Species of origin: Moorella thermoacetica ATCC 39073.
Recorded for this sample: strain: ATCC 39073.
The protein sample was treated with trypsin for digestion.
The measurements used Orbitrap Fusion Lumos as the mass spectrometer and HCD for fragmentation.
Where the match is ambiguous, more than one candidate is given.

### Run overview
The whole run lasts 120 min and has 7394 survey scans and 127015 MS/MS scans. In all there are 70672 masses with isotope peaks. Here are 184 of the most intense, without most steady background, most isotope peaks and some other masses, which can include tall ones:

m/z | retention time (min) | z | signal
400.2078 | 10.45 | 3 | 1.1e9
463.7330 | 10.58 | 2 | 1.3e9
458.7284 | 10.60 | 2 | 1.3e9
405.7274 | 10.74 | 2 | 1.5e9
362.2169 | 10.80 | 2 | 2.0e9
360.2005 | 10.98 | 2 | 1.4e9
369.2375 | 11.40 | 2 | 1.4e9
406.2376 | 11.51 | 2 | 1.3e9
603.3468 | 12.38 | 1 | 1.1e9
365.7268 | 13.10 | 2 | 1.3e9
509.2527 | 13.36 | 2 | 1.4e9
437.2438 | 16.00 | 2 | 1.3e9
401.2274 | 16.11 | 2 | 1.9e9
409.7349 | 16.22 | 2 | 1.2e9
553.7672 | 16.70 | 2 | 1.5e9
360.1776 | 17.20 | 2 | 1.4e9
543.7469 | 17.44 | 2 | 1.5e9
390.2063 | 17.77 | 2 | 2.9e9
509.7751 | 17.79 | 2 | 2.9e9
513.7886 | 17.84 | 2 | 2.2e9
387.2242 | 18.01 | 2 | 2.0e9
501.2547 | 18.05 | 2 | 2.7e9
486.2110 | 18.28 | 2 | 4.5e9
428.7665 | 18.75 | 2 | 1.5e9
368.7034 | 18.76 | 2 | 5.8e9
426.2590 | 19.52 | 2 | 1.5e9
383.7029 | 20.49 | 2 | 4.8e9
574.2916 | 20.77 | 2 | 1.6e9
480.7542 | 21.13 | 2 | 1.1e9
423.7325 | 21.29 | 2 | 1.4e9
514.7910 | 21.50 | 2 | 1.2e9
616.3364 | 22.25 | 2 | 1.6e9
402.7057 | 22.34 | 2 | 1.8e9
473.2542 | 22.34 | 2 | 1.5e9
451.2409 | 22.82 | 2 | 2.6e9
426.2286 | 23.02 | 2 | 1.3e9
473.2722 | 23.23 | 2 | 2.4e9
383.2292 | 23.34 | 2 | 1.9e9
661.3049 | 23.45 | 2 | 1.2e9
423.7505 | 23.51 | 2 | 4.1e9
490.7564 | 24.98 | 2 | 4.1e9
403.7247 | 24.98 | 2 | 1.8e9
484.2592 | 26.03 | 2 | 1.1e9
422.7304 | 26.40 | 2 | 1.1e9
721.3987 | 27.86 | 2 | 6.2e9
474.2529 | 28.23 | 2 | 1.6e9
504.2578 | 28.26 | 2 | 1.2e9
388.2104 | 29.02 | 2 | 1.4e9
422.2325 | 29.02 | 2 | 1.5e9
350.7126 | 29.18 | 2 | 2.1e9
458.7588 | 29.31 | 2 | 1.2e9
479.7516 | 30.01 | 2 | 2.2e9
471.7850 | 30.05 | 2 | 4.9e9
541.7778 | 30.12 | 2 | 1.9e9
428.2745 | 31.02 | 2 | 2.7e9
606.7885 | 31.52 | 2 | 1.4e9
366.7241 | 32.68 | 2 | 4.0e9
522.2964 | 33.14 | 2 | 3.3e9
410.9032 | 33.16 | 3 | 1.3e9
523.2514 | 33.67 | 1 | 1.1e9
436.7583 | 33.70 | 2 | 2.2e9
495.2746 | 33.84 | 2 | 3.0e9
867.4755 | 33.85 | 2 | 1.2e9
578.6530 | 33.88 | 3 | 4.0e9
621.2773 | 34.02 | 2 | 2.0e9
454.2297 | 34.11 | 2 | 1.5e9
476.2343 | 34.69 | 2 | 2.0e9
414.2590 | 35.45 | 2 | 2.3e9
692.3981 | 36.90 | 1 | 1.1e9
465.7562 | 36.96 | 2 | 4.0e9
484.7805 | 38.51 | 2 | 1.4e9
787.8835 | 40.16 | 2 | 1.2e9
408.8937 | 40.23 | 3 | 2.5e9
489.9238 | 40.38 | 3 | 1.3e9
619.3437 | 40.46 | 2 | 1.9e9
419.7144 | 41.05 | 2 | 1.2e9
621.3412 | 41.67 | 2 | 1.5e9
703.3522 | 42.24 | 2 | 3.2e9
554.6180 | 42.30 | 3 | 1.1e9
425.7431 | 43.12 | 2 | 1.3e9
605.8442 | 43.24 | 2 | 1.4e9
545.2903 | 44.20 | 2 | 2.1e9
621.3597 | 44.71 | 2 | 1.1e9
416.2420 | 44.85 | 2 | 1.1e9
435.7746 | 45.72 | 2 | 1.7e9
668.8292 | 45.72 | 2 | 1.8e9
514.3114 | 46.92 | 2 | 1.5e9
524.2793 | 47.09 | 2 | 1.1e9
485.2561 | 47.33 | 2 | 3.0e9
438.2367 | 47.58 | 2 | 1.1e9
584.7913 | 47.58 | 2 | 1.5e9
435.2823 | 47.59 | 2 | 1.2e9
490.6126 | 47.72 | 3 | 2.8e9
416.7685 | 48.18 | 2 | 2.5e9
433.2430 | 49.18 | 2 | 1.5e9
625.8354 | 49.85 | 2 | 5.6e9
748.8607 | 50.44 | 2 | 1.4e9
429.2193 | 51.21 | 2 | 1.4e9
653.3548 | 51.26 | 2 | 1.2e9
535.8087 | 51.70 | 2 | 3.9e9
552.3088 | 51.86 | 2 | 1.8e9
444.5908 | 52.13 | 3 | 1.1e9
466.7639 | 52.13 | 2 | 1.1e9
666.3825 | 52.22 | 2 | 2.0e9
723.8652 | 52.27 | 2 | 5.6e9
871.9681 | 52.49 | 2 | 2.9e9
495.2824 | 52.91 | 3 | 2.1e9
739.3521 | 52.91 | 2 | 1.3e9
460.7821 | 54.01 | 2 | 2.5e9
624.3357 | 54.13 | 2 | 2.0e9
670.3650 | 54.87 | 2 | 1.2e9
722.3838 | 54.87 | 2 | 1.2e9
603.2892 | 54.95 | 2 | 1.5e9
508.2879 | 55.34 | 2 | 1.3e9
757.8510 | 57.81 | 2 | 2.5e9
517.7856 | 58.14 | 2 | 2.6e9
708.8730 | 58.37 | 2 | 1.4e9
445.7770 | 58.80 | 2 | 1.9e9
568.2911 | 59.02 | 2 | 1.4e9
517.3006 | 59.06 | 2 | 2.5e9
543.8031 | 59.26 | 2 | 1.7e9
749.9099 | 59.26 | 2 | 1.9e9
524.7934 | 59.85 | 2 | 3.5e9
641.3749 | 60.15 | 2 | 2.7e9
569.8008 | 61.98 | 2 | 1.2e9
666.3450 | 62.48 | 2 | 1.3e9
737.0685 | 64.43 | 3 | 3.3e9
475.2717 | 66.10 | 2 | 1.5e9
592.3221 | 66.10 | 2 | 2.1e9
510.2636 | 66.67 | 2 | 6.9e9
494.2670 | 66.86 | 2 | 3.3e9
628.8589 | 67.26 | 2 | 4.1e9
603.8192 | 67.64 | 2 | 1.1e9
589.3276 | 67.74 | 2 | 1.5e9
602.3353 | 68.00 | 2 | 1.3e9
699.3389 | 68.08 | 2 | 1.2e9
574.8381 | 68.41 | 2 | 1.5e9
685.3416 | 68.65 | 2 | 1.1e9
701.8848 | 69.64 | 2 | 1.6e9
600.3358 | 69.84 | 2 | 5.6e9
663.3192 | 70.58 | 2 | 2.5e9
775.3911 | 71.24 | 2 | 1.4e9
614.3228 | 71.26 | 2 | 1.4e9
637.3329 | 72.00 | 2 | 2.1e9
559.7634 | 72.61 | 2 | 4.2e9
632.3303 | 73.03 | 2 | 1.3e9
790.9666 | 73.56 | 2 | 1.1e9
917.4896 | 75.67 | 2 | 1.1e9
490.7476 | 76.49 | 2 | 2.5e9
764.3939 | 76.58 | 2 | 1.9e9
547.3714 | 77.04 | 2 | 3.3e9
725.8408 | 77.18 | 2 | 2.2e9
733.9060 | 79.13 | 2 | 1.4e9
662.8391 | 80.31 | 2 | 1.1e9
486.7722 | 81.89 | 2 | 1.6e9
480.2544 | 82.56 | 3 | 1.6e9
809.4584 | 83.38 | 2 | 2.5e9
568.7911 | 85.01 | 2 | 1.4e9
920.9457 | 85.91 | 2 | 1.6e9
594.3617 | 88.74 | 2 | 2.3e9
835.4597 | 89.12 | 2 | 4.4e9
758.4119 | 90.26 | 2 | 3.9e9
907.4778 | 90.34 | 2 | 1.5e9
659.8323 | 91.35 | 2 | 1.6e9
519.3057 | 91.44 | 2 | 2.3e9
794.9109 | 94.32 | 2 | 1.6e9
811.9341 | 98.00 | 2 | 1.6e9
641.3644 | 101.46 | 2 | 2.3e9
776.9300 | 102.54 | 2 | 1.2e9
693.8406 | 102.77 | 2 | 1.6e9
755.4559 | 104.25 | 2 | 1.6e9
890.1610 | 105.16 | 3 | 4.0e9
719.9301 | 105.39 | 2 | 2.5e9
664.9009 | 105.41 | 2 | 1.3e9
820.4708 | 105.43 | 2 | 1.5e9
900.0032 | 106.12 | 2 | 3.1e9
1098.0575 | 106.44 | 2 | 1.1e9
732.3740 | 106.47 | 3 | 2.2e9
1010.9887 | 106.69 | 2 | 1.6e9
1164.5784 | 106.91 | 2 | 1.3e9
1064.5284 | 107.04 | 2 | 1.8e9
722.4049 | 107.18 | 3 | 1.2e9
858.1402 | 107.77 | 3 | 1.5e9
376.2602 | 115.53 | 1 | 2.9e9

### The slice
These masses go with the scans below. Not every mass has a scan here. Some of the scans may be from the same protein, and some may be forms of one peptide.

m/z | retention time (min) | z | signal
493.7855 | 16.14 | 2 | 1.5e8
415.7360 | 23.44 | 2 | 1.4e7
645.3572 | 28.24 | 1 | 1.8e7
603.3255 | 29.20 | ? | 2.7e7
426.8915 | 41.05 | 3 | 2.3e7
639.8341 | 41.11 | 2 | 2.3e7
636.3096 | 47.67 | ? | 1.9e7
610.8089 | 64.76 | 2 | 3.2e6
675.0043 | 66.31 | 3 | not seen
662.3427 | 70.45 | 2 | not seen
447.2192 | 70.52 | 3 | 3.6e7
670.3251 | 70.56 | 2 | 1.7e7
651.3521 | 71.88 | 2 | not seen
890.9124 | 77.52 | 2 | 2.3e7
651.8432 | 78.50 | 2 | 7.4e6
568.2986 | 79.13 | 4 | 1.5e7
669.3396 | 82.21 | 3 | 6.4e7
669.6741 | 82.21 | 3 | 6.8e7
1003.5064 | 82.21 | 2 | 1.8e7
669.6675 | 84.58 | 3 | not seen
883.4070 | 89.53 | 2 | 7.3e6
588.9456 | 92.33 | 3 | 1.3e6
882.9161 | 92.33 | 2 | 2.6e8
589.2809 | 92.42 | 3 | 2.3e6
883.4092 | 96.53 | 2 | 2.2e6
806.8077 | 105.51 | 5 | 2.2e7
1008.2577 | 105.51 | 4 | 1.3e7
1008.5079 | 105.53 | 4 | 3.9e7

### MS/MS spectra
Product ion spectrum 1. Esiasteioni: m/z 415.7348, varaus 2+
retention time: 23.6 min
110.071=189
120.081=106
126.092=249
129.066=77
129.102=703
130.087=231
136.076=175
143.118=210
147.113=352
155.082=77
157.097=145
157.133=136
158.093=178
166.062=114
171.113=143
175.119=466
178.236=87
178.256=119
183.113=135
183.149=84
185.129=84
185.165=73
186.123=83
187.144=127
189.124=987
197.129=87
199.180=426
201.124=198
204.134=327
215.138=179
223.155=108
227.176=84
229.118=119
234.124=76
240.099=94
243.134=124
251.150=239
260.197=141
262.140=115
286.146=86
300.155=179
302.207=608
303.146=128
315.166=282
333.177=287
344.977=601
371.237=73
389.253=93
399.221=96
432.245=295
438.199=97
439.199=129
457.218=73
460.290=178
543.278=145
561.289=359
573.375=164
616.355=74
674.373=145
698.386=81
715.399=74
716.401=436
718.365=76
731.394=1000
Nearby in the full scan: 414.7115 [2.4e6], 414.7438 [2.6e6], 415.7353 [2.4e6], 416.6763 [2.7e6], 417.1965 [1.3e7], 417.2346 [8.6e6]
Candidate: VGIEVEGK, probability 99%
From: Carbon monoxide dehydrogenase/acetyl-CoA synthase subunit beta (P27989)
Fragment annotation:
| m/z | ion |
|---|---|
| 731.394 | y7 |
| 129.102 | a2 |
| 561.289 | y5 |
| 147.113 | y1 |
| 204.134 | y2 |
| 432.245 | y4 |
| 333.177 | y3 |
| 315.166 | y3-H2O |
| 130.087 | y1-NH3 |
| 300.155 | internal-GIE |
| 157.097 | b2 |
| 543.278 | y5-H2O |
| 674.373 | y6 |
| 399.221 | b4 |
| 186.123 | y2-H2O |

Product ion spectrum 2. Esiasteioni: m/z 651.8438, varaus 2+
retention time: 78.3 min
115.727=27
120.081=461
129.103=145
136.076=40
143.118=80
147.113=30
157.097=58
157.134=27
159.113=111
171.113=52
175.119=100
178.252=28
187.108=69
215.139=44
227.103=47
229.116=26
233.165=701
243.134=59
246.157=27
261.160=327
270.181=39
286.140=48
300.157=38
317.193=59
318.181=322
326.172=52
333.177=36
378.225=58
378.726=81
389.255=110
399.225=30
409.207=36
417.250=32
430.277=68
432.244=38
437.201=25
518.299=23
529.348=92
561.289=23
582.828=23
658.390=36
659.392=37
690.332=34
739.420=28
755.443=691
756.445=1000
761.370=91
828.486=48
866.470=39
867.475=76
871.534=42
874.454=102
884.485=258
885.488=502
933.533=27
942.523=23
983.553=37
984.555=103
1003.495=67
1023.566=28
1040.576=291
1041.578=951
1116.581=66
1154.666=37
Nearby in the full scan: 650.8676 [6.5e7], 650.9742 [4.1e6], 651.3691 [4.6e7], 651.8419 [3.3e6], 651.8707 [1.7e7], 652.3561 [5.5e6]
Candidate: SVLELAQ(deam)EVGEK, probability 90%
From: Carbon monoxide dehydrogenase/acetyl-CoA synthase subunit beta (P27989)
Fragment annotation:
| m/z | ion |
|---|---|
| 129.103 | y1-H2O |
| 159.113 | a2 |
| 874.454 | y8 |
| 761.370 | y7 |
| 187.108 | b2 |
| 1003.495 | y9 |
| 1116.581 | y10 |
| 432.244 | y4 |
| 333.177 | y3 |
| 690.332 | y6 |
| 147.113 | y1 |
| 561.289 | y5 |

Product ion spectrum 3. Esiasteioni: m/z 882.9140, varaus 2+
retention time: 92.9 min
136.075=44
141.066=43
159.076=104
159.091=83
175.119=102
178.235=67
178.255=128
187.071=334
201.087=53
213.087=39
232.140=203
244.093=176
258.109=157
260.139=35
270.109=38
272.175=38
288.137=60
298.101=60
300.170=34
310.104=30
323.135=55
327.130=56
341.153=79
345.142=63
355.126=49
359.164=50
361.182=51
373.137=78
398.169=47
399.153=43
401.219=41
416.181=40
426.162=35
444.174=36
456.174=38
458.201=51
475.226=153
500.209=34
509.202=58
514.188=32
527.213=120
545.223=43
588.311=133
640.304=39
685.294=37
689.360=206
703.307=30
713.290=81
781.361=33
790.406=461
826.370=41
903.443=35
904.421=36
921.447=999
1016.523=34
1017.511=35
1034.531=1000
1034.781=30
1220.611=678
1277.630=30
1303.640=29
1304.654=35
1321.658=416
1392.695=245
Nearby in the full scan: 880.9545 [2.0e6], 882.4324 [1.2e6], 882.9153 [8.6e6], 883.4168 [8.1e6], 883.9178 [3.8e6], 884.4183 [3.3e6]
Candidate: GEGEATWLMTTINEGR, probability 99%
From: Carbon monoxide dehydrogenase/acetyl-CoA synthase subunit beta (P27989)
Fragment annotation:
| m/z | ion |
|---|---|
| 1034.531 | y9 |
| 921.447 | y8 |
| 1220.611 | y10 |
| 790.406 | y7 |
| 1321.658 | y11 |
| 187.071 | b2 |
| 1392.695 | y12 |
| 689.360 | y6 |
| 232.140 | y2 |
| 244.093 | b3 |
| 258.109 | internal-GEA |
| 475.226 | y4 |
| 588.311 | y5 |
| 527.213 | b6-H2O |
| 159.076 | a2 |
| 175.119 | y1 |
| 159.091 | imm W |
| 713.290 | b7-H2O |
| 373.137 | b4 |
| 345.142 | a4 |
| 201.087 | internal-EA |
| 458.201 | y4-NH3 |
| 361.182 | y3 |
| 355.126 | b4-H2O |
| 545.223 | b6 |
| 826.370 | b8-H2O |
| 401.219 | internal-TWL |
| 416.181 | a5 |
| 272.175 | internal-WL-CO |
| 904.421 | y8-NH3 |
| 444.174 | b5 |
| 903.443 | y8-H2O |
| 1017.511 | y9-NH3 |
| 426.162 | b5-H2O |
| 1304.654 | y11-H2O iso1 |
| 1016.523 | y9-H2O |
| 300.170 | internal-WL |
| 1303.640 | y11-H2O |

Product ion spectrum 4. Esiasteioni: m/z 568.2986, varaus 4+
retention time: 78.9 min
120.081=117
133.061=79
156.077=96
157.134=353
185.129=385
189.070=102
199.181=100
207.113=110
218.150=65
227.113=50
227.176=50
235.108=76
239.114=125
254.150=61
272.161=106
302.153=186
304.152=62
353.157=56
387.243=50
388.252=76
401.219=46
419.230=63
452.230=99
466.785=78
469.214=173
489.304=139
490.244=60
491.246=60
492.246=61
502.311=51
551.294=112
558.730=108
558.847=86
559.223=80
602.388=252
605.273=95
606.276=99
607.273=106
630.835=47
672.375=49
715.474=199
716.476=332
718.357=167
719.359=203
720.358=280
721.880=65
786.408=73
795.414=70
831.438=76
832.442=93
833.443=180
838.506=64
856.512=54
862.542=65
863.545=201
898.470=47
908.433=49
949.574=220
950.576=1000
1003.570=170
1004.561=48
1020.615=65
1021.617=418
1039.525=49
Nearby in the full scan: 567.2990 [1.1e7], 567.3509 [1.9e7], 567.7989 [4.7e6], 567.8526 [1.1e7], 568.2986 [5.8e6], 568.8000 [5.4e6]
Candidate: THNVVPFGIHASISELVNQAH, probability 90%
From: Carbon monoxide dehydrogenase/acetyl-CoA synthase subunit beta (P27989)
Fragment annotation:
| m/z | ion |
|---|---|
| 469.214 | y4 |
| 239.114 | b2 |
| 120.081 | imm F |
| 551.294 | b5 |
| 452.230 | b4 |
| 156.077 | y1 |
| 235.108 | y4^2 |
| 786.408 | b15-H2O^2 |
| 795.414 | b7 |
| 721.880 | b14-H2O^2 |
| 353.157 | b3 |
| 227.113 | y2 |
| 630.835 | b12^2 |

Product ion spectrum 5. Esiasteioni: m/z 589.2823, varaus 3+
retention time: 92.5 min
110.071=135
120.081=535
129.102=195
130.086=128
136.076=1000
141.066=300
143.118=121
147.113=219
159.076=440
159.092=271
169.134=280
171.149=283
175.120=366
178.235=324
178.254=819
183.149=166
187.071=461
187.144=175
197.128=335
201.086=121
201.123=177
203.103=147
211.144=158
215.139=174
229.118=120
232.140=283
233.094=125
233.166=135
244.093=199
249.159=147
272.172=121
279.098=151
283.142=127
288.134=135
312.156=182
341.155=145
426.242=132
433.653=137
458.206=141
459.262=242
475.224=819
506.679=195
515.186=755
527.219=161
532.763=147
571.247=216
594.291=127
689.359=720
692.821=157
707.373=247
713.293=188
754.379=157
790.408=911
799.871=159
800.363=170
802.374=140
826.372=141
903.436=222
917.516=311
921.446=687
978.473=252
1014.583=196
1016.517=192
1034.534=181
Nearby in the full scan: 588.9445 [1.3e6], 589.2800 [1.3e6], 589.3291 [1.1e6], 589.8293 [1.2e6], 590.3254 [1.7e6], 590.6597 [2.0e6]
Candidate: GEGEATWLMTTINEGR isolated at M+1, probability 99%
From: Carbon monoxide dehydrogenase/acetyl-CoA synthase subunit beta (P27989)
Fragment annotation:
| m/z | ion |
|---|---|
| 790.408 | y7 |
| 475.224 | y4 |
| 689.359 | y6 |
| 921.446 | y8 |
| 187.071 | b2 |
| 159.076 | a2 |
| 175.120 | y1 |
| 232.140 | y2 |
| 159.092 | imm W |
| 903.436 | y8-H2O |
| 244.093 | b3 |
| 1016.517 | y9-H2O |
| 713.293 | b7-H2O |
| 1034.534 | y9 |
| 826.372 | b8-H2O |
| 458.206 | y4-NH3 |

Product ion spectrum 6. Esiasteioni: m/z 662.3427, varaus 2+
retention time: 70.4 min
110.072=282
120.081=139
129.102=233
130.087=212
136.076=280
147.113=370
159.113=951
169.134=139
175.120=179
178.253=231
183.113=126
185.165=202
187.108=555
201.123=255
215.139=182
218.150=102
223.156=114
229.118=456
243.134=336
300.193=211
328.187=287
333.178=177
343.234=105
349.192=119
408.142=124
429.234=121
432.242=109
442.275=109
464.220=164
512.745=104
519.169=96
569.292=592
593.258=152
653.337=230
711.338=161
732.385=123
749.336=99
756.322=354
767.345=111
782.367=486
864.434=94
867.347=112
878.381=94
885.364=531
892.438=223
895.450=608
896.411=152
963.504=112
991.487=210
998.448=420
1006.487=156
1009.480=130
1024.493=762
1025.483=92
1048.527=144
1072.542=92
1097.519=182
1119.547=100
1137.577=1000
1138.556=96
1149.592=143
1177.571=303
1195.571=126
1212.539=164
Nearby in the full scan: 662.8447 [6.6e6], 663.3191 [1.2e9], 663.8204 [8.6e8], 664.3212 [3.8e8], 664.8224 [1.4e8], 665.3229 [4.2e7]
Against scan 2, the neutral mass is about 21.00 Da heavier. The peaks in common include scan 2's b2, y1, y3 and y4. Moved by the same mass: that scan's y7 to 782.367, y8 to 895.450, y9 to 1024.493, y10 to 1137.577.
Candidate: SVLELAQEVGEK plus a sodium ion in place of a proton (+21.982 Da), site not determined, probability 90%
From: Carbon monoxide dehydrogenase/acetyl-CoA synthase subunit beta (P27989)
Fragment annotation:
| m/z | ion |
|---|---|
| 1137.577 | y10 |
| 159.113 | a2 |
| 1024.493 | y9 |
| 895.450 | y8 |
| 569.292 | y10^2 |
| 187.108 | b2 |
| 782.367 | y7 |
| 147.113 | y1 |
| 243.134 | internal-LE |
| 1177.571 | b11 |
| 129.102 | y1-H2O |
| 653.337 | precursor-H2O^2 |
| 892.438 | b8 |
| 130.087 | y1-NH3 |
| 300.193 | b3 |
| 215.139 | internal-LE-CO |
| 333.178 | y3 |
| 1006.487 | y9-H2O |
| 1048.527 | b10 |
| 429.234 | b4 |
| 432.242 | y4 |
| 512.745 | y9^2 |

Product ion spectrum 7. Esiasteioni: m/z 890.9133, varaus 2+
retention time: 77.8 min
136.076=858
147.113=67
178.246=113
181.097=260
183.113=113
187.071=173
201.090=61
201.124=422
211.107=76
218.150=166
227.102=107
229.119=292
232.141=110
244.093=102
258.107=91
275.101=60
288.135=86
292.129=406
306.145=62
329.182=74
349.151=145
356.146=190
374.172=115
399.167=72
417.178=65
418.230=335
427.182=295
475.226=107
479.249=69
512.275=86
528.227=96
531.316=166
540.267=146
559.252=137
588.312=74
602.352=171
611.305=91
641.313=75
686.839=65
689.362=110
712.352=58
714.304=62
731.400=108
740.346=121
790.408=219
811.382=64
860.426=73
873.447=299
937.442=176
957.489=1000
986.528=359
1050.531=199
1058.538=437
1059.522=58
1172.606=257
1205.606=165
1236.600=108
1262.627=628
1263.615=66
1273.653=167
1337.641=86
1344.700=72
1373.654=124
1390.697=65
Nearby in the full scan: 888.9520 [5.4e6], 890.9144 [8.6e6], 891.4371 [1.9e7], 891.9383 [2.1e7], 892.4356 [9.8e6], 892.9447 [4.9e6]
Compared with scan 3, this peptide measures about 16.00 Da heavier. Recurring here: that scan's b2, b3, y2, y4, y5, y6 and y7. Shifted by that mass: that scan's y8 to 937.442, y9 to 1050.531, y10 to 1236.600, y11 to 1337.641.
Candidate: GEGEATWLM(ox)TTINEGR, probability 90%
From: Carbon monoxide dehydrogenase/acetyl-CoA synthase subunit beta (P27989)
Fragment annotation:
| m/z | ion |
|---|---|
| 986.528 | y9-CH4SO |
| 873.447 | y8-CH4SO |
| 1172.606 | y10-CH4SO |
| 790.408 | y7 |
| 1050.531 | y9 |
| 937.442 | y8 |
| 187.071 | b2 |
| 1273.653 | y11-CH4SO |
| 232.141 | y2 |
| 689.362 | y6 |
| 1236.600 | y10 |
| 475.226 | y4 |
| 244.093 | b3 |
| 1337.641 | y11 |
| 588.312 | y5 |
| 1344.700 | y12-CH4SO |
| 1390.697 | y12-H2O |
Likely interfering peptide: EVYQGFTPEEAIAEAK/2 at m/z 891.43, with y1 147.113, y2 218.150, b2 229.119, y4 418.230, y5 531.316, y6 602.352, y9 957.489, y10 1058.538, y11 1205.606, y12 1262.627

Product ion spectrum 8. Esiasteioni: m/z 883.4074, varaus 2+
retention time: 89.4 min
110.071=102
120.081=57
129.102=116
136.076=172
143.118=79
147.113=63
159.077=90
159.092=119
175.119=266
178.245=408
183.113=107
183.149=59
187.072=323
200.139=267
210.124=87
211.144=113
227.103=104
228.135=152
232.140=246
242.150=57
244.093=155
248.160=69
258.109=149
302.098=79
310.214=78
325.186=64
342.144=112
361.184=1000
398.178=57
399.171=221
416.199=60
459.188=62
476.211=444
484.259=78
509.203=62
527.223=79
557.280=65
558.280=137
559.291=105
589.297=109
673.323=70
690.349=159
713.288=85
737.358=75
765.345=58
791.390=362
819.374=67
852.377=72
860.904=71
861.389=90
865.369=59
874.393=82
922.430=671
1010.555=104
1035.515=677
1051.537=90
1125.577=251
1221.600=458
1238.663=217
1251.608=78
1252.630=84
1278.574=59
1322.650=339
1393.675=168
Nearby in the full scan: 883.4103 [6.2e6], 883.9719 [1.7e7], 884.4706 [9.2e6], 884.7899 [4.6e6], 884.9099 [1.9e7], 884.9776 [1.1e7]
Against scan 3, this peptide measures about 0.99 Da heavier. The peaks in common include that scan's b2, b3, y1, y2 and y3. Shifted by that mass: that scan's y4 to 476.211, y5 to 589.297, y6 to 690.349, y7 to 791.390, y8 to 922.430.
Candidate: GEGEATWLMTTIN(deam)EGR, probability 99%
From: Carbon monoxide dehydrogenase/acetyl-CoA synthase subunit beta (P27989)
Fragment annotation:
| m/z | ion |
|---|---|
| 361.184 | y3 |
| 1035.515 | y9 |
| 922.430 | y8 |
| 1221.600 | y10 |
| 476.211 | y4 |
| 791.390 | y7 |
| 1322.650 | y11 |
| 187.072 | b2 |
| 175.119 | y1 |
| 232.140 | y2 |
| 1393.675 | y12 |
| 690.349 | y6 |
| 244.093 | b3 |
| 258.109 | internal-GEA |
| 159.092 | imm W |
| 589.297 | y5 |
| 159.077 | a2 |
| 713.288 | b7-H2O |
| 302.098 | internal-N(deam)EG |
| 459.188 | y4-NH3 |

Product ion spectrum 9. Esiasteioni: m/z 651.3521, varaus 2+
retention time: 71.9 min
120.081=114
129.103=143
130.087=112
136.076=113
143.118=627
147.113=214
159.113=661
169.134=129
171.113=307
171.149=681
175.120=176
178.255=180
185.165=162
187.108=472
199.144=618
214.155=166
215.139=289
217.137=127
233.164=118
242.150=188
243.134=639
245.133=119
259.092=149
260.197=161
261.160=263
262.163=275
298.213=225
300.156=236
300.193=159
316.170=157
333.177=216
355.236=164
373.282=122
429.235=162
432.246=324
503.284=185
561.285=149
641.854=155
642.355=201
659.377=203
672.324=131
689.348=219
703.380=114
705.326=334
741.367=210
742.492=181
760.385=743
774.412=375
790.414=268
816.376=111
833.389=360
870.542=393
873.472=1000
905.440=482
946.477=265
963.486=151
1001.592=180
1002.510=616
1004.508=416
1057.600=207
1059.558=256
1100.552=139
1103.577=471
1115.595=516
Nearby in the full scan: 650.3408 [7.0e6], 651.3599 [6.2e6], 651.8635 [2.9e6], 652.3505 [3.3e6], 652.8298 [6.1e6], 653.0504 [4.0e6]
Compared with scan 2, this peptide measures about 0.98 Da lighter. Shared peaks include scan 2's b2, y1, y3, y4 and y5. Shifted by that mass: that scan's y6 to 689.348, y7 to 760.385, y8 to 873.472, y9 to 1002.510, y10 to 1115.595.
Candidate: SVLELAQEVGEK, probability 99%
From: Carbon monoxide dehydrogenase/acetyl-CoA synthase subunit beta (P27989)
Fragment annotation:
| m/z | ion |
|---|---|
| 873.472 | y8 |
| 760.385 | y7 |
| 159.113 | a2 |
| 1002.510 | y9 |
| 1115.595 | y10 |
| 187.108 | b2 |
| 432.246 | y4 |
| 689.348 | y6 |
| 333.177 | y3 |
| 147.113 | y1 |
| 429.235 | b4 |
| 300.193 | b3 |
| 561.285 | y5 |
| 129.103 | y1-H2O |
| 672.324 | y6-NH3 |
| 130.087 | y1-NH3 |

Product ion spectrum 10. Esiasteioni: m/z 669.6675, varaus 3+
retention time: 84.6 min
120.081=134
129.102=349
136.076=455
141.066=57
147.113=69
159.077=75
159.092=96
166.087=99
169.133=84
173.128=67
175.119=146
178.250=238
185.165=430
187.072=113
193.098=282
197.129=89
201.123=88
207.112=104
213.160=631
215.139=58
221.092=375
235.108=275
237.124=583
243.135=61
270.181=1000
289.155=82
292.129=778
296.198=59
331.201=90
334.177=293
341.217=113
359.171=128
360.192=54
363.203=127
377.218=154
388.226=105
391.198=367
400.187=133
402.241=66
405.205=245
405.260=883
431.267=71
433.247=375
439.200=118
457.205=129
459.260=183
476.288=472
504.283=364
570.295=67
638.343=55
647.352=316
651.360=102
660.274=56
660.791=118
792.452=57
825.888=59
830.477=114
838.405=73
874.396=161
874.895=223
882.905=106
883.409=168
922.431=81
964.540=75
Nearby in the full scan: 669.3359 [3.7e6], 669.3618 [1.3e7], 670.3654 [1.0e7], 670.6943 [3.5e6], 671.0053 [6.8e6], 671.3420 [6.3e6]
Candidate: not identified

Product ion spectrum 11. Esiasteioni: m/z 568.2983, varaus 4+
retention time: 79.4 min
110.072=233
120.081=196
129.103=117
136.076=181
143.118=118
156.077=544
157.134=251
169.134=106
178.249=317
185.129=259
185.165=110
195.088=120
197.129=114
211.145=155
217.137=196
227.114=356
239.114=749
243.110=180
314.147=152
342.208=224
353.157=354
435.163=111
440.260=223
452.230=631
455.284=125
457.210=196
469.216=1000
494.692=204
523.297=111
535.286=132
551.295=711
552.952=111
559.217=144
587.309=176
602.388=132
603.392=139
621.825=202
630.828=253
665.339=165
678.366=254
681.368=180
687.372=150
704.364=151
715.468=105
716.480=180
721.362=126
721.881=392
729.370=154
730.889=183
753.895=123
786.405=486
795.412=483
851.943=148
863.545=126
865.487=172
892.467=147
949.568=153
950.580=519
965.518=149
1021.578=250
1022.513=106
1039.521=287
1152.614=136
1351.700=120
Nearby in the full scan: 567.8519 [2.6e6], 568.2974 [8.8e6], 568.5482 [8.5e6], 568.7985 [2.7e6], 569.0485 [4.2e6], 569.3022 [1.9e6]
The same precursor as scan 4. Recurring here: scan 4's b3, b4, b5, b7, b12^2, y1, y2 and y4.
Candidate: THNVVPFGIHASISELVNQAH, probability 99%
From: Carbon monoxide dehydrogenase/acetyl-CoA synthase subunit beta (P27989)
Fragment annotation:
| m/z | ion |
|---|---|
| 469.216 | y4 |
| 239.114 | b2 |
| 551.295 | b5 |
| 452.230 | b4 |
| 156.077 | y1 |
| 786.405 | b15-H2O^2 |
| 795.412 | b7 |
| 721.881 | b14-H2O^2 |
| 227.114 | y2 |
| 353.157 | b3 |
| 678.366 | b13-H2O^2 |
| 630.828 | b12^2 |
| 110.072 | imm H |
| 621.825 | b12-H2O^2 |
| 120.081 | imm F |
| 730.889 | b14^2 |
| 681.368 | y6 |
| 243.110 | internal-NQ |
| 587.309 | b11^2 |
| 729.370 | y14-H2O^2 |
| 314.147 | internal-NQA |
| 687.372 | b13^2 |
| 965.518 | b9 |
| 851.943 | b16^2 |
| 197.129 | internal-VP |
| 523.297 | a5 |
| 169.134 | internal-VP-CO |

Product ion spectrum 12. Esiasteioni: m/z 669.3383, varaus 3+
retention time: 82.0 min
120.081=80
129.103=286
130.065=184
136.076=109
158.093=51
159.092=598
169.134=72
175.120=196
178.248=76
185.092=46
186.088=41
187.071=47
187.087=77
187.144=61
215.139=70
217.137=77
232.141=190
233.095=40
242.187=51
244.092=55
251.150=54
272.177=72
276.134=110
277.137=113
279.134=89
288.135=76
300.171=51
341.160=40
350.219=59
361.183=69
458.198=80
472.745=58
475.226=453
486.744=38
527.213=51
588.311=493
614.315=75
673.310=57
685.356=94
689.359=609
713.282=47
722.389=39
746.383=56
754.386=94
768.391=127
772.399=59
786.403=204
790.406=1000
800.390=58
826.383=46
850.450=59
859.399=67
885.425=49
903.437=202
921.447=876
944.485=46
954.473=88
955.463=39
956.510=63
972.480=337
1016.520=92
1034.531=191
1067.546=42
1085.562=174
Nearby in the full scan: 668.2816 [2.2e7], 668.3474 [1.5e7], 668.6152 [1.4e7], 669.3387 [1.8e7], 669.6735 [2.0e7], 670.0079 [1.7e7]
Relative to scan 3, this peptide measures about 241.18 Da heavier. Recurring here: scan 3's y2, y3, y4, y5, y6, y7, y8 and y9. Shifted by that mass: scan 3's b4 to 614.315 (b6 here), b5 to 685.356 (b7 here), b6 to 786.403 (b8 here).
Candidate: LKGEGEATWLMTTINEGR, probability 98%
From: Carbon monoxide dehydrogenase/acetyl-CoA synthase subunit beta (P27989)
Fragment annotation:
| m/z | ion |
|---|---|
| 790.406 | y7 |
| 921.447 | y8 |
| 689.359 | y6 |
| 159.092 | imm W |
| 588.311 | y5 |
| 475.226 | y4 |
| 972.480 | b9 |
| 786.403 | b8 |
| 903.437 | y8-H2O |
| 175.120 | y1 |
| 1034.531 | y9 |
| 232.141 | y2 |
| 1085.562 | b10 |
| 768.391 | b8-H2O |
| 685.356 | b7 |
| 1016.520 | y9-H2O |
| 954.473 | b9-H2O |
| 458.198 | y4-NH3 |
| 288.135 | internal-TW |
| 614.315 | b6 |
| 272.177 | internal-WL-CO |
| 215.139 | internal-TI |
| 361.183 | y3 |
| 187.144 | internal-TI-CO |
| 772.399 | y7-H2O |
| 244.092 | internal-NE |
| 300.171 | internal-WL |
| 158.093 | y1-NH3 |
| 242.187 | b2 |
| 187.071 | internal-GE |
| 944.485 | a9 |
| 1067.546 | b10-H2O |
| 233.095 | internal-MT |
| 486.744 | b9^2 |

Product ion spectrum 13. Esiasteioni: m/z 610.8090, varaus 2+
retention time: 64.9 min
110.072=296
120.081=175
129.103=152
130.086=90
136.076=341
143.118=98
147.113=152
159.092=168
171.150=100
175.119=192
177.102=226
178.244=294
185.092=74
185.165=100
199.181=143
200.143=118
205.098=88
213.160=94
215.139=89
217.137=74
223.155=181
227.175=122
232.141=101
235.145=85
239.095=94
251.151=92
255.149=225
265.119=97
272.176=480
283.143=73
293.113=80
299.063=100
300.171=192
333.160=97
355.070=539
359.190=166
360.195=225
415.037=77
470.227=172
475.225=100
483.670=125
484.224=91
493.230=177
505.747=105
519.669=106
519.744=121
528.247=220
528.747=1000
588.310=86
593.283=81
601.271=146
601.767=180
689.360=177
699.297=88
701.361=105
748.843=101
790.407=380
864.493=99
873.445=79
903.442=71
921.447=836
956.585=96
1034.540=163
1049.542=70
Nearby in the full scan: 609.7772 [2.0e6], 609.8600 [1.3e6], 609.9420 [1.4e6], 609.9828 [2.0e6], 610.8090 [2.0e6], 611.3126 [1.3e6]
Compared with scan 3, this peptide measures about 544.21 Da lighter. Shared peaks include that scan's y1, y2, y4, y5, y6, y7, y8 and y9.
Candidate: WLMTTINEGR, probability 99%
From: Carbon monoxide dehydrogenase/acetyl-CoA synthase subunit beta (P27989)
Fragment annotation:
| m/z | ion |
|---|---|
| 921.447 | y8 |
| 272.176 | a2 |
| 790.407 | y7 |
| 175.119 | y1 |
| 300.171 | b2 |
| 689.360 | y6 |
| 159.092 | imm W |
| 1034.540 | y9 |
| 232.141 | y2 |
| 475.225 | y4 |
| 588.310 | y5 |
| 903.442 | y8-H2O |

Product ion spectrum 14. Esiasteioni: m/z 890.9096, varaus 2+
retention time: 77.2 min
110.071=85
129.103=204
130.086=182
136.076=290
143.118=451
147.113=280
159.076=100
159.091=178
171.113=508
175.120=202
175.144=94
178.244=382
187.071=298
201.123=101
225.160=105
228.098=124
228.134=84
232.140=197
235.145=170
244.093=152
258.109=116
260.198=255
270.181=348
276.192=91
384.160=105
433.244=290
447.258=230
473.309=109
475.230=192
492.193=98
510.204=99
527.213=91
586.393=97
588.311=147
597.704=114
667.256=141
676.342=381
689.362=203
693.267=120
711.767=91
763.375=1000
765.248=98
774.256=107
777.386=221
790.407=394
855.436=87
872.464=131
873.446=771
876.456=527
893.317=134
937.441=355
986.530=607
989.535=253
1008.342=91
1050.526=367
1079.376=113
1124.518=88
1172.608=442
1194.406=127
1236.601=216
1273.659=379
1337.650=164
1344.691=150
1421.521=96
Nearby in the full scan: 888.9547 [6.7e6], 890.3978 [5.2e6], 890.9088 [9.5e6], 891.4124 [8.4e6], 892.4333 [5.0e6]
The same precursor as scan 7. The peaks in common include that scan's y4, y5, y6, y7, y8, y9, y10 and y11.
Candidate: GEGEATWLM(ox)TTINEGR, probability 99%
From: Carbon monoxide dehydrogenase/acetyl-CoA synthase subunit beta (P27989)
Fragment annotation:
| m/z | ion |
|---|---|
| 873.446 | y8-CH4SO |
| 986.530 | y9-CH4SO |
| 1172.608 | y10-CH4SO |
| 790.407 | y7 |
| 1273.659 | y11-CH4SO |
| 1050.526 | y9 |
| 937.441 | y8 |
| 187.071 | b2 |
| 1236.601 | y10 |
| 689.362 | y6 |
| 175.120 | y1 |
| 232.140 | y2 |
| 475.230 | y4 |
| 159.091 | imm W |
| 1337.650 | y11 |
| 244.093 | b3 |
| 1344.691 | y12-CH4SO |
| 588.311 | y5 |
| 258.109 | internal-GEA |
| 159.076 | a2 |
| 527.213 | b6-H2O |

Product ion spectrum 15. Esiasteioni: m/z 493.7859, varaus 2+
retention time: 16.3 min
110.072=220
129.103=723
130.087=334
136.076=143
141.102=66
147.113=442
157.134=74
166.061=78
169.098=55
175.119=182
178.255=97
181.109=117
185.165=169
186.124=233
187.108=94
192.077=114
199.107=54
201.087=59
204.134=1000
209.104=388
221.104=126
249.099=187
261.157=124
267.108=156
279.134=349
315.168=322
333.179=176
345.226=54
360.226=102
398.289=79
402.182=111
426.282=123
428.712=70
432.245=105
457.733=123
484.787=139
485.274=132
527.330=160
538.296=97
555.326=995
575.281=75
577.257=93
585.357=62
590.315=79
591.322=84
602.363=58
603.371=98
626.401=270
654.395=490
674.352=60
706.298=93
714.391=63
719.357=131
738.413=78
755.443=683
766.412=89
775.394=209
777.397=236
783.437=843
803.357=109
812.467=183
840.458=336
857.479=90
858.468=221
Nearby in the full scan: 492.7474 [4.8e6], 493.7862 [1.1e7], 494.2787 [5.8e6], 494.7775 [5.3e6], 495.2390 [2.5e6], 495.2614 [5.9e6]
Against scan 1, this peptide measures about 156.10 Da heavier. Shared peaks include scan 1's y1, y2, y3 and y4. Shifted by that mass: that scan's b4 to 555.326 (b5 here).
Candidate: RVGIEVEGK, probability 99%
From: Carbon monoxide dehydrogenase/acetyl-CoA synthase subunit beta (P27989)
Fragment annotation:
| m/z | ion |
|---|---|
| 204.134 | y2 |
| 555.326 | b5 |
| 783.437 | b7 |
| 129.103 | y1-H2O |
| 755.443 | a7 |
| 654.395 | b6 |
| 147.113 | y1 |
| 840.458 | b8 |
| 130.087 | y1-NH3 |
| 315.168 | y3-H2O |
| 626.401 | a6 |
| 186.124 | y2-H2O |
| 812.467 | a8 |
| 333.179 | y3 |
| 527.330 | a5 |
| 485.274 | precursor-NH3^2 |
| 426.282 | b4 |
| 432.245 | y4 |
| 538.296 | b5-NH3 |
| 187.108 | y2-NH3 |
| 766.412 | b7-NH3 |
| 398.289 | a4 |

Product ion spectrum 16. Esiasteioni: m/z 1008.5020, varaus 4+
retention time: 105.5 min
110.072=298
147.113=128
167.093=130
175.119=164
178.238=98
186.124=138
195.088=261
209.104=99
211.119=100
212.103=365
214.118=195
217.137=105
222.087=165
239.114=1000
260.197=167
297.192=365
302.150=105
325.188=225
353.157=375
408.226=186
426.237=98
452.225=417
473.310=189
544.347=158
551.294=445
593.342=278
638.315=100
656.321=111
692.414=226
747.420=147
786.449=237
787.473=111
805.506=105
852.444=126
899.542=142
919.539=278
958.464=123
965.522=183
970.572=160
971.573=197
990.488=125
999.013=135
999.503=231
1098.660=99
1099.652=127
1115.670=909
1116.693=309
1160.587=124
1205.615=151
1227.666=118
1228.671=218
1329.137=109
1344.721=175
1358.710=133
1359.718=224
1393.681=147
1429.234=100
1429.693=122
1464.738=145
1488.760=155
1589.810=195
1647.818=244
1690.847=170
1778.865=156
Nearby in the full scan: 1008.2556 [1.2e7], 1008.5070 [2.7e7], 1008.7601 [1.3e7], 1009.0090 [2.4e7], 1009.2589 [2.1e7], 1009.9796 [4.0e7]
Candidate: THNVVPFGIHASISELVN(deam)QAHMGMDNDPVNLVFSAIR, probability 45% or THNVVPFGIHASISELVNQAHMGMDNDPVNLVFSAIR isolated at M+1, probability 30% or THNVVPFGIHASISELVNQ(deam)AHMGMDNDPVNLVFSAIR, probability 10%
A deamidated peptide is hard to tell from a heavier isotope of the unmodified one.
From: Carbon monoxide dehydrogenase/acetyl-CoA synthase subunit beta (P27989)
Fragment annotation for the first candidate:
| m/z | ion |
|---|---|
| 239.114 | b2 |
| 1115.670 | y10 |
| 551.294 | b5 |
| 452.225 | b4 |
| 353.157 | b3 |
| 110.072 | imm H |
| 919.539 | y8 |
| 593.342 | y5 |
| 1647.818 | y15 |
| 692.414 | y6 |
| 214.118 | internal-NV |
| 1589.810 | b15 |
| 965.522 | b9 |
| 1344.721 | y12 |
| 175.119 | y1 |
| 1778.865 | y16 |
| 186.124 | internal-NV-CO |
| 852.444 | b8 |
| 958.464 | y17^2 |
| 1429.693 | y26^2 |
| 302.150 | internal-PFG |
| 211.119 | a2 |
| 209.104 | internal-HA |

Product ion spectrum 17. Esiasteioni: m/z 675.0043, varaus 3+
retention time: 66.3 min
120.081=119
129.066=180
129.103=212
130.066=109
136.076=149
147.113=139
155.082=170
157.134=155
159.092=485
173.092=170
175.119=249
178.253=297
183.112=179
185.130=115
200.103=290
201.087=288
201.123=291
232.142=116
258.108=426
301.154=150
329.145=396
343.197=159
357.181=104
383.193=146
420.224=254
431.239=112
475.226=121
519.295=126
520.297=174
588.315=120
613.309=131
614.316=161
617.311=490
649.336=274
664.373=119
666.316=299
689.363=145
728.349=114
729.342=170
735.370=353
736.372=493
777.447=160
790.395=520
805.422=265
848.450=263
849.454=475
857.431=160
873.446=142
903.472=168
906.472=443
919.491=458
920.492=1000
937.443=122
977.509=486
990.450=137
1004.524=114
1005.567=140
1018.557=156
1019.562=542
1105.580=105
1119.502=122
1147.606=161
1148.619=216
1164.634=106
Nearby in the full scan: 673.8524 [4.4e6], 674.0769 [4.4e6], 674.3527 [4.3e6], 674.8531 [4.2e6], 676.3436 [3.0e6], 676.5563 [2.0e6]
Candidate: LKGEGEATWLM(ox)TTINEGR isolated at M+1, probability 90%
From: Carbon monoxide dehydrogenase/acetyl-CoA synthase subunit beta (P27989)
Fragment annotation:
| m/z | ion |
|---|---|
| 790.395 | y7 |
| 159.092 | imm W |
| 175.119 | y1 |
| 614.316 | b6 |
| 689.363 | y6 |
| 873.446 | y8-CH4SO |
| 937.443 | y8 |
| 475.226 | y4 |
| 588.315 | y5 |
| 232.142 | y2 |

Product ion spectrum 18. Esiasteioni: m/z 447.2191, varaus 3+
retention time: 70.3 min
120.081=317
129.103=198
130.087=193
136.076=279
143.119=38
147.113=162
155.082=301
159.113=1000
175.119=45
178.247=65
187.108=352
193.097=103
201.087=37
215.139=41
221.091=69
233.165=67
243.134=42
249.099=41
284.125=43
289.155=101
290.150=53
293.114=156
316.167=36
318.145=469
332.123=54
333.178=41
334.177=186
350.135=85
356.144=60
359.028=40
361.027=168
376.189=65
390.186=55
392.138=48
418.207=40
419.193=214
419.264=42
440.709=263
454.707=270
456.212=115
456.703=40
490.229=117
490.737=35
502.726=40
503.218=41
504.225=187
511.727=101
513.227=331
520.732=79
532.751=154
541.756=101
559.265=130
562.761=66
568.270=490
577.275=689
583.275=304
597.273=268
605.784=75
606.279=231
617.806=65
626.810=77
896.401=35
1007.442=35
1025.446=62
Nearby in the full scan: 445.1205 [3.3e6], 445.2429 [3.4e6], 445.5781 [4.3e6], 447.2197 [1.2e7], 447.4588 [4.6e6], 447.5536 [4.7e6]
Against scan 9, this peptide measures about 37.95 Da heavier. Shared peaks include scan 9's b2, y1 and y3.
Candidate: SVLELAQEVGEK with a calcium ion in place of two protons (+37.947 Da); the site is not settled, probability 90%
From: Carbon monoxide dehydrogenase/acetyl-CoA synthase subunit beta (P27989)
Fragment annotation:
| m/z | ion |
|---|---|
| 159.113 | a2 |
| 577.275 | y10^2 |
| 568.270 | y10-H2O^2 |
| 187.108 | b2 |
| 129.103 | y1-H2O |
| 130.087 | y1-NH3 |
| 147.113 | y1 |
| 456.212 | y8^2 |
| 511.727 | y9-H2O^2 |
| 520.732 | y9^2 |
| 626.810 | y11^2 |
| 617.806 | y11-H2O^2 |
| 333.178 | y3 |
| 418.207 | y11^3 |

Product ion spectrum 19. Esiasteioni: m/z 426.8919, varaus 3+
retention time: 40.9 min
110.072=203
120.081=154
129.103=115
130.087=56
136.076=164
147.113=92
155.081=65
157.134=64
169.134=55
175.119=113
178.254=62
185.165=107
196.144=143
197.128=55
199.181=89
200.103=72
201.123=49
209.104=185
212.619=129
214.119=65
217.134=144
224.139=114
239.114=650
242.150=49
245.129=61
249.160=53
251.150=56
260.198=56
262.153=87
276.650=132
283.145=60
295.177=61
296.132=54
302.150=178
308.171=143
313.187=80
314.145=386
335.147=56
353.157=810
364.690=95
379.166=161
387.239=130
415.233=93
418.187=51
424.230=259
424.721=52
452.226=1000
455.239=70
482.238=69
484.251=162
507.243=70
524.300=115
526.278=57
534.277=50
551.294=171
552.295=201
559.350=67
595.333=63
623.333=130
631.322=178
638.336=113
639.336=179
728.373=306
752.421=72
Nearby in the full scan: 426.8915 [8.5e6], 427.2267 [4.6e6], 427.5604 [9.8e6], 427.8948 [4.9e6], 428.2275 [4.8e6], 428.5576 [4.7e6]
Relative to scan 11, this peptide measures about 991.51 Da lighter. Recurring here: scan 11's b2, b3, b4 and b5.
Candidate: THNVVPFGIHAS, probability 99%
From: Carbon monoxide dehydrogenase/acetyl-CoA synthase subunit beta (P27989)
Fragment annotation:
| m/z | ion |
|---|---|
| 452.226 | b4 |
| 353.157 | b3 |
| 239.114 | b2 |
| 314.145 | y3 |
| 728.373 | y7 |
| 424.230 | a4 |
| 110.072 | imm H |
| 552.295 | internal-PFGIH |
| 209.104 | internal-HA |
| 631.322 | y6 |
| 302.150 | internal-PFG |
| 551.294 | b5 |
| 484.251 | y5 |
| 120.081 | imm F |
| 217.134 | internal-PF-CO |
| 308.171 | internal-GIH |
| 623.333 | internal-PFGIHA |
| 364.690 | y7^2 |
| 415.233 | internal-PFGI |
| 313.187 | internal-NVV |
| 455.239 | internal-FGIH |
| 214.119 | y4^2 |
| 245.129 | internal-PF |
| 251.150 | internal-IH |
| 335.147 | b3-H2O |
| 169.134 | internal-VP-CO |
| 197.128 | internal-VP |
| 296.132 | y3-H2O |

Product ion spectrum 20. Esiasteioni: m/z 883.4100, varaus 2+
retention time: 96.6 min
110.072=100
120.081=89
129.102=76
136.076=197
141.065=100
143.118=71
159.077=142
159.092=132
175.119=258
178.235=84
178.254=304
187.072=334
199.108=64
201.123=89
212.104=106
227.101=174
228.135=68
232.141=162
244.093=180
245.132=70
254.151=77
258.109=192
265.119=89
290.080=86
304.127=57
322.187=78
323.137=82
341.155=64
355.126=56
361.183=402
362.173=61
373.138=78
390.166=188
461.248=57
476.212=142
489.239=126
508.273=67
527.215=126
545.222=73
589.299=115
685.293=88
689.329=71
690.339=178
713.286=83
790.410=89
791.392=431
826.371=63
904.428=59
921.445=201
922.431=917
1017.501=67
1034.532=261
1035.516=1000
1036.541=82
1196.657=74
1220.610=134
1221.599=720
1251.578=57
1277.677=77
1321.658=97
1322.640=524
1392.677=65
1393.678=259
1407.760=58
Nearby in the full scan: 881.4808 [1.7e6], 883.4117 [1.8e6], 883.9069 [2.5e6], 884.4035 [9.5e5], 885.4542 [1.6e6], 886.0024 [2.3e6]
Same precursor as scan 8, but 7 min later. Recurring here: that scan's y5, y6, y7, y8, y9, y10, y11 and y12.
Candidate: GEGEATWLMTTIN(deam)EGR, probability 99%
From: Carbon monoxide dehydrogenase/acetyl-CoA synthase subunit beta (P27989)
Fragment annotation:
| m/z | ion |
|---|---|
| 1035.516 | y9 |
| 922.431 | y8 |
| 1221.599 | y10 |
| 1322.640 | y11 |
| 791.392 | y7 |
| 361.183 | y3 |
| 187.072 | b2 |
| 1393.678 | y12 |
| 175.119 | y1 |
| 258.109 | internal-GEA |
| 244.093 | b3 |
| 690.339 | y6 |
| 232.141 | y2 |
| 159.077 | a2 |
| 476.212 | y4 |
| 159.092 | imm W |
| 527.215 | b6-H2O |
| 589.299 | y5 |
| 713.286 | b7-H2O |
| 373.138 | b4 |
| 545.222 | b6 |
| 245.132 | internal-LM |
| 1017.501 | y9-H2O |
| 826.371 | b8-H2O |
| 904.428 | y8-H2O |
| 355.126 | b4-H2O |

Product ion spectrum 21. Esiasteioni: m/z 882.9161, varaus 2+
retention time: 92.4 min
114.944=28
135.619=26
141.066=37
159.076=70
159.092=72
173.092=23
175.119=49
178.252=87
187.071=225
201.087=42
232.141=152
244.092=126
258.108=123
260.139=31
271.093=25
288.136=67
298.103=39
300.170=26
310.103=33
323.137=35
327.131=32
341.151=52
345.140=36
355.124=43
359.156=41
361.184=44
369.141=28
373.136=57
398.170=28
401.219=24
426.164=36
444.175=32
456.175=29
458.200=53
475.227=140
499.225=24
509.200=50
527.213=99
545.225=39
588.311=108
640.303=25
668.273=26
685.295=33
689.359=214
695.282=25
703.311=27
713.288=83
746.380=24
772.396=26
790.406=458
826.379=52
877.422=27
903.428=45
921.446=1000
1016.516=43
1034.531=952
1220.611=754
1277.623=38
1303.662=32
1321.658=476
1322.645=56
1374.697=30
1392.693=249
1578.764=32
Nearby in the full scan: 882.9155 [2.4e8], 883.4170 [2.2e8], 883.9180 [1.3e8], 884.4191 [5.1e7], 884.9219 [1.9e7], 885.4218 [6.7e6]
Same precursor as scan 3. Shared peaks include that scan's y5, y6, y7, y8, y9, y10, y11 and y12.
Candidate: GEGEATWLMTTINEGR, probability 99%
From: Carbon monoxide dehydrogenase/acetyl-CoA synthase subunit beta (P27989)
Fragment annotation:
| m/z | ion |
|---|---|
| 921.446 | y8 |
| 1034.531 | y9 |
| 1220.611 | y10 |
| 1321.658 | y11 |
| 790.406 | y7 |
| 1392.693 | y12 |
| 187.071 | b2 |
| 689.359 | y6 |
| 232.141 | y2 |
| 475.227 | y4 |
| 244.092 | b3 |
| 258.108 | internal-GEA |
| 588.311 | y5 |
| 527.213 | b6-H2O |
| 713.288 | b7-H2O |
| 159.092 | imm W |
| 159.076 | a2 |
| 288.136 | internal-TW |
| 373.136 | b4 |
| 458.200 | y4-NH3 |
| 826.379 | b8-H2O |
| 175.119 | y1 |
| 903.428 | y8-H2O |
| 361.184 | y3 |
| 1016.516 | y9-H2O |
| 355.124 | b4-H2O |
| 201.087 | internal-EA |
| 359.156 | internal-GEAT |
| 545.225 | b6 |
| 345.140 | a4 |
| 426.164 | b5-H2O |
| 444.175 | b5 |
| 1578.764 | y14 |
| 260.139 | internal-TW-CO |
| 1374.697 | y12-H2O |
| 772.396 | y7-H2O |
| 300.170 | internal-WL |
| 401.219 | internal-TWL |
| 173.092 | internal-AT |

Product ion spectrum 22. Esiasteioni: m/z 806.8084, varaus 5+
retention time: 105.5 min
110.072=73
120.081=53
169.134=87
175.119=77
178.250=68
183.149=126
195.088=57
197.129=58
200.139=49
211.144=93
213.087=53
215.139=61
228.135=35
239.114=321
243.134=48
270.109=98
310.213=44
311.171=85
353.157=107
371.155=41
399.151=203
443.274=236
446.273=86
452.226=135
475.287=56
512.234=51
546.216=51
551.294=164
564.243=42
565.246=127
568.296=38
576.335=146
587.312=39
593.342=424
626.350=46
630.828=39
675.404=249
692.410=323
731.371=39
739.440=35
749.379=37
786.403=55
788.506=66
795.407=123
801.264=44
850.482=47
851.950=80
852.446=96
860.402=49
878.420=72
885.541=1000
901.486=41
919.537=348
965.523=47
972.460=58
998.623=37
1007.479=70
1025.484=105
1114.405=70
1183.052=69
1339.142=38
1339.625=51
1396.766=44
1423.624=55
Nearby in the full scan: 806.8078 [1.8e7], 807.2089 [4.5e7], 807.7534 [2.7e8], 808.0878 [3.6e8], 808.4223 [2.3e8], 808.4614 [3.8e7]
Relative to scan 4, the neutral mass is about 1759.84 Da heavier. Recurring here: scan 4's b2, b3, b4, b5 and b12^2.
Candidate: THNVVPFGIHASISELVNQAHMGMDNDPVNLVFSAIR, probability 90%
From: Carbon monoxide dehydrogenase/acetyl-CoA synthase subunit beta (P27989)
Fragment annotation:
| m/z | ion |
|---|---|
| 593.342 | y5 |
| 919.537 | y8 |
| 692.410 | y6 |
| 239.114 | b2 |
| 551.294 | b5 |
| 452.226 | b4 |
| 353.157 | b3 |
| 852.446 | b16^2 iso1 |
| 446.273 | y4 |
| 311.171 | internal-PVN |
| 851.950 | b16^2 |
| 175.119 | y1 |
| 110.072 | imm H |
| 972.460 | b27^3 |
| 786.403 | b15-H2O^2 |
| 120.081 | imm F |
| 965.523 | b9 |
| 901.486 | b17^2 |
| 587.312 | b11^2 |
| 630.828 | b12^2 |

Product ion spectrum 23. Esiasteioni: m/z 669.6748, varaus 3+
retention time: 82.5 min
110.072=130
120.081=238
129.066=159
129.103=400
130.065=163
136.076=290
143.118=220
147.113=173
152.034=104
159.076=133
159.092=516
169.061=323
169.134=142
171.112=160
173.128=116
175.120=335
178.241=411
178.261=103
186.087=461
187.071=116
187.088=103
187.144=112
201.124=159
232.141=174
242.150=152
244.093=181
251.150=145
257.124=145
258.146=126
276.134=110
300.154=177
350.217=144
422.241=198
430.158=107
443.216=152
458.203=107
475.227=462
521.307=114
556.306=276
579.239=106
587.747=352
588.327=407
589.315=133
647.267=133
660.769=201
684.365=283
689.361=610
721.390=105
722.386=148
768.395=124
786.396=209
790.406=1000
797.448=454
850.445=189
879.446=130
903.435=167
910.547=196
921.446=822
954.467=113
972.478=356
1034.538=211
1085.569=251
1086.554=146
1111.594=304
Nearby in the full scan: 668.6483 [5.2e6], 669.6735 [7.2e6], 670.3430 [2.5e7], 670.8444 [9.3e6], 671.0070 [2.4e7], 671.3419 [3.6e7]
Candidate: LKGEGEATWLMTTINEGR isolated at M+1, probability 90%
From: Carbon monoxide dehydrogenase/acetyl-CoA synthase subunit beta (P27989)
Fragment annotation:
| m/z | ion |
|---|---|
| 790.406 | y7 |
| 921.446 | y8 |
| 689.361 | y6 |
| 159.092 | imm W |
| 475.227 | y4 |
| 972.478 | b9 |
| 175.120 | y1 |
| 1085.569 | b10 |
| 1034.538 | y9 |
| 786.396 | b8 |
| 244.093 | internal-GEG |
| 232.141 | y2 |
| 903.435 | y8-H2O |
| 768.395 | b8-H2O |
| 954.467 | b9-H2O |
| 458.203 | y4-NH3 |

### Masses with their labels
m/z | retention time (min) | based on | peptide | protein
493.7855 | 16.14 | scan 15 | RVGIEVEGK | Carbon monoxide dehydrogenase/acetyl-CoA synthase subunit beta (P27989)
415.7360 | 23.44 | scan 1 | VGIEVEGK | Carbon monoxide dehydrogenase/acetyl-CoA synthase subunit beta (P27989)
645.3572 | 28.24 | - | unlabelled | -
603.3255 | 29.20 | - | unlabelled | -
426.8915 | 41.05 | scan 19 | THNVVPFGIHAS | Carbon monoxide dehydrogenase/acetyl-CoA synthase subunit beta (P27989)
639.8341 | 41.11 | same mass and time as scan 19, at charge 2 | THNVVPFGIHAS | Carbon monoxide dehydrogenase/acetyl-CoA synthase subunit beta (P27989)
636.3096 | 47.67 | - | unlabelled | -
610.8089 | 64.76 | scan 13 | WLMTTINEGR | Carbon monoxide dehydrogenase/acetyl-CoA synthase subunit beta (P27989)
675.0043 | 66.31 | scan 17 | LKGEGEATWLM(ox)TTINEGR isolated at M+1 | Carbon monoxide dehydrogenase/acetyl-CoA synthase subunit beta (P27989)
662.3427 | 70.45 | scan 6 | SVLELAQEVGEK plus a sodium ion in place of a proton (+21.982 Da), site not determined | Carbon monoxide dehydrogenase/acetyl-CoA synthase subunit beta (P27989)
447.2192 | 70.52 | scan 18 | SVLELAQEVGEK plus a calcium ion in place of two protons (+37.947 Da), site not determined | Carbon monoxide dehydrogenase/acetyl-CoA synthase subunit beta (P27989)
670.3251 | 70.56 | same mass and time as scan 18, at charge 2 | SVLELAQEVGEK plus a calcium ion in place of two protons (+37.947 Da), site not determined | Carbon monoxide dehydrogenase/acetyl-CoA synthase subunit beta (P27989)
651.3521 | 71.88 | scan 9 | SVLELAQEVGEK | Carbon monoxide dehydrogenase/acetyl-CoA synthase subunit beta (P27989)
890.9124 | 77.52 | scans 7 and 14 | GEGEATWLM(ox)TTINEGR | Carbon monoxide dehydrogenase/acetyl-CoA synthase subunit beta (P27989)
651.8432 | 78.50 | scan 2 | SVLELAQ(deam)EVGEK | Carbon monoxide dehydrogenase/acetyl-CoA synthase subunit beta (P27989)
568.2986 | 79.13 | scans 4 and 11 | THNVVPFGIHASISELVNQAH | Carbon monoxide dehydrogenase/acetyl-CoA synthase subunit beta (P27989)
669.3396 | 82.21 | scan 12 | LKGEGEATWLMTTINEGR | Carbon monoxide dehydrogenase/acetyl-CoA synthase subunit beta (P27989)
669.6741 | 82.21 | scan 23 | LKGEGEATWLMTTINEGR isolated at M+1 | Carbon monoxide dehydrogenase/acetyl-CoA synthase subunit beta (P27989)
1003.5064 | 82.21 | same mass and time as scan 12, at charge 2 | LKGEGEATWLMTTINEGR | Carbon monoxide dehydrogenase/acetyl-CoA synthase subunit beta (P27989)
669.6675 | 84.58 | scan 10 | unlabelled | -
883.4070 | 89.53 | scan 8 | GEGEATWLMTTIN(deam)EGR | Carbon monoxide dehydrogenase/acetyl-CoA synthase subunit beta (P27989)
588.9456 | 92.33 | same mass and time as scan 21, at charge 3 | GEGEATWLMTTINEGR | Carbon monoxide dehydrogenase/acetyl-CoA synthase subunit beta (P27989)
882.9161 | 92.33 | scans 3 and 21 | GEGEATWLMTTINEGR | Carbon monoxide dehydrogenase/acetyl-CoA synthase subunit beta (P27989)
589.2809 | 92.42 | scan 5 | GEGEATWLMTTINEGR isolated at M+1 | Carbon monoxide dehydrogenase/acetyl-CoA synthase subunit beta (P27989)
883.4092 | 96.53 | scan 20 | GEGEATWLMTTIN(deam)EGR | Carbon monoxide dehydrogenase/acetyl-CoA synthase subunit beta (P27989)
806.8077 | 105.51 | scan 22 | THNVVPFGIHASISELVNQAHMGMDNDPVNLVFSAIR | Carbon monoxide dehydrogenase/acetyl-CoA synthase subunit beta (P27989)
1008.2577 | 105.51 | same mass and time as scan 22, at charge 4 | THNVVPFGIHASISELVNQAHMGMDNDPVNLVFSAIR | Carbon monoxide dehydrogenase/acetyl-CoA synthase subunit beta (P27989)
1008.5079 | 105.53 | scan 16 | THNVVPFGIHASISELVN(deam)QAHMGMDNDPVNLVFSAIR (uncertain) | Carbon monoxide dehydrogenase/acetyl-CoA synthase subunit beta (P27989)

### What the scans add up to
- Scans 1, 2, 3, 4, 5, 6, 7, 8, 9, 11, 12, 13, 14, 15, 16, 17, 18, 19, 20, 21, 22 and 23: 9 peptides of Carbon monoxide dehydrogenase/acetyl-CoA synthase subunit beta (P27989). These scans cover residues 149-169, 177-194 and 200-236 of its 674 residues.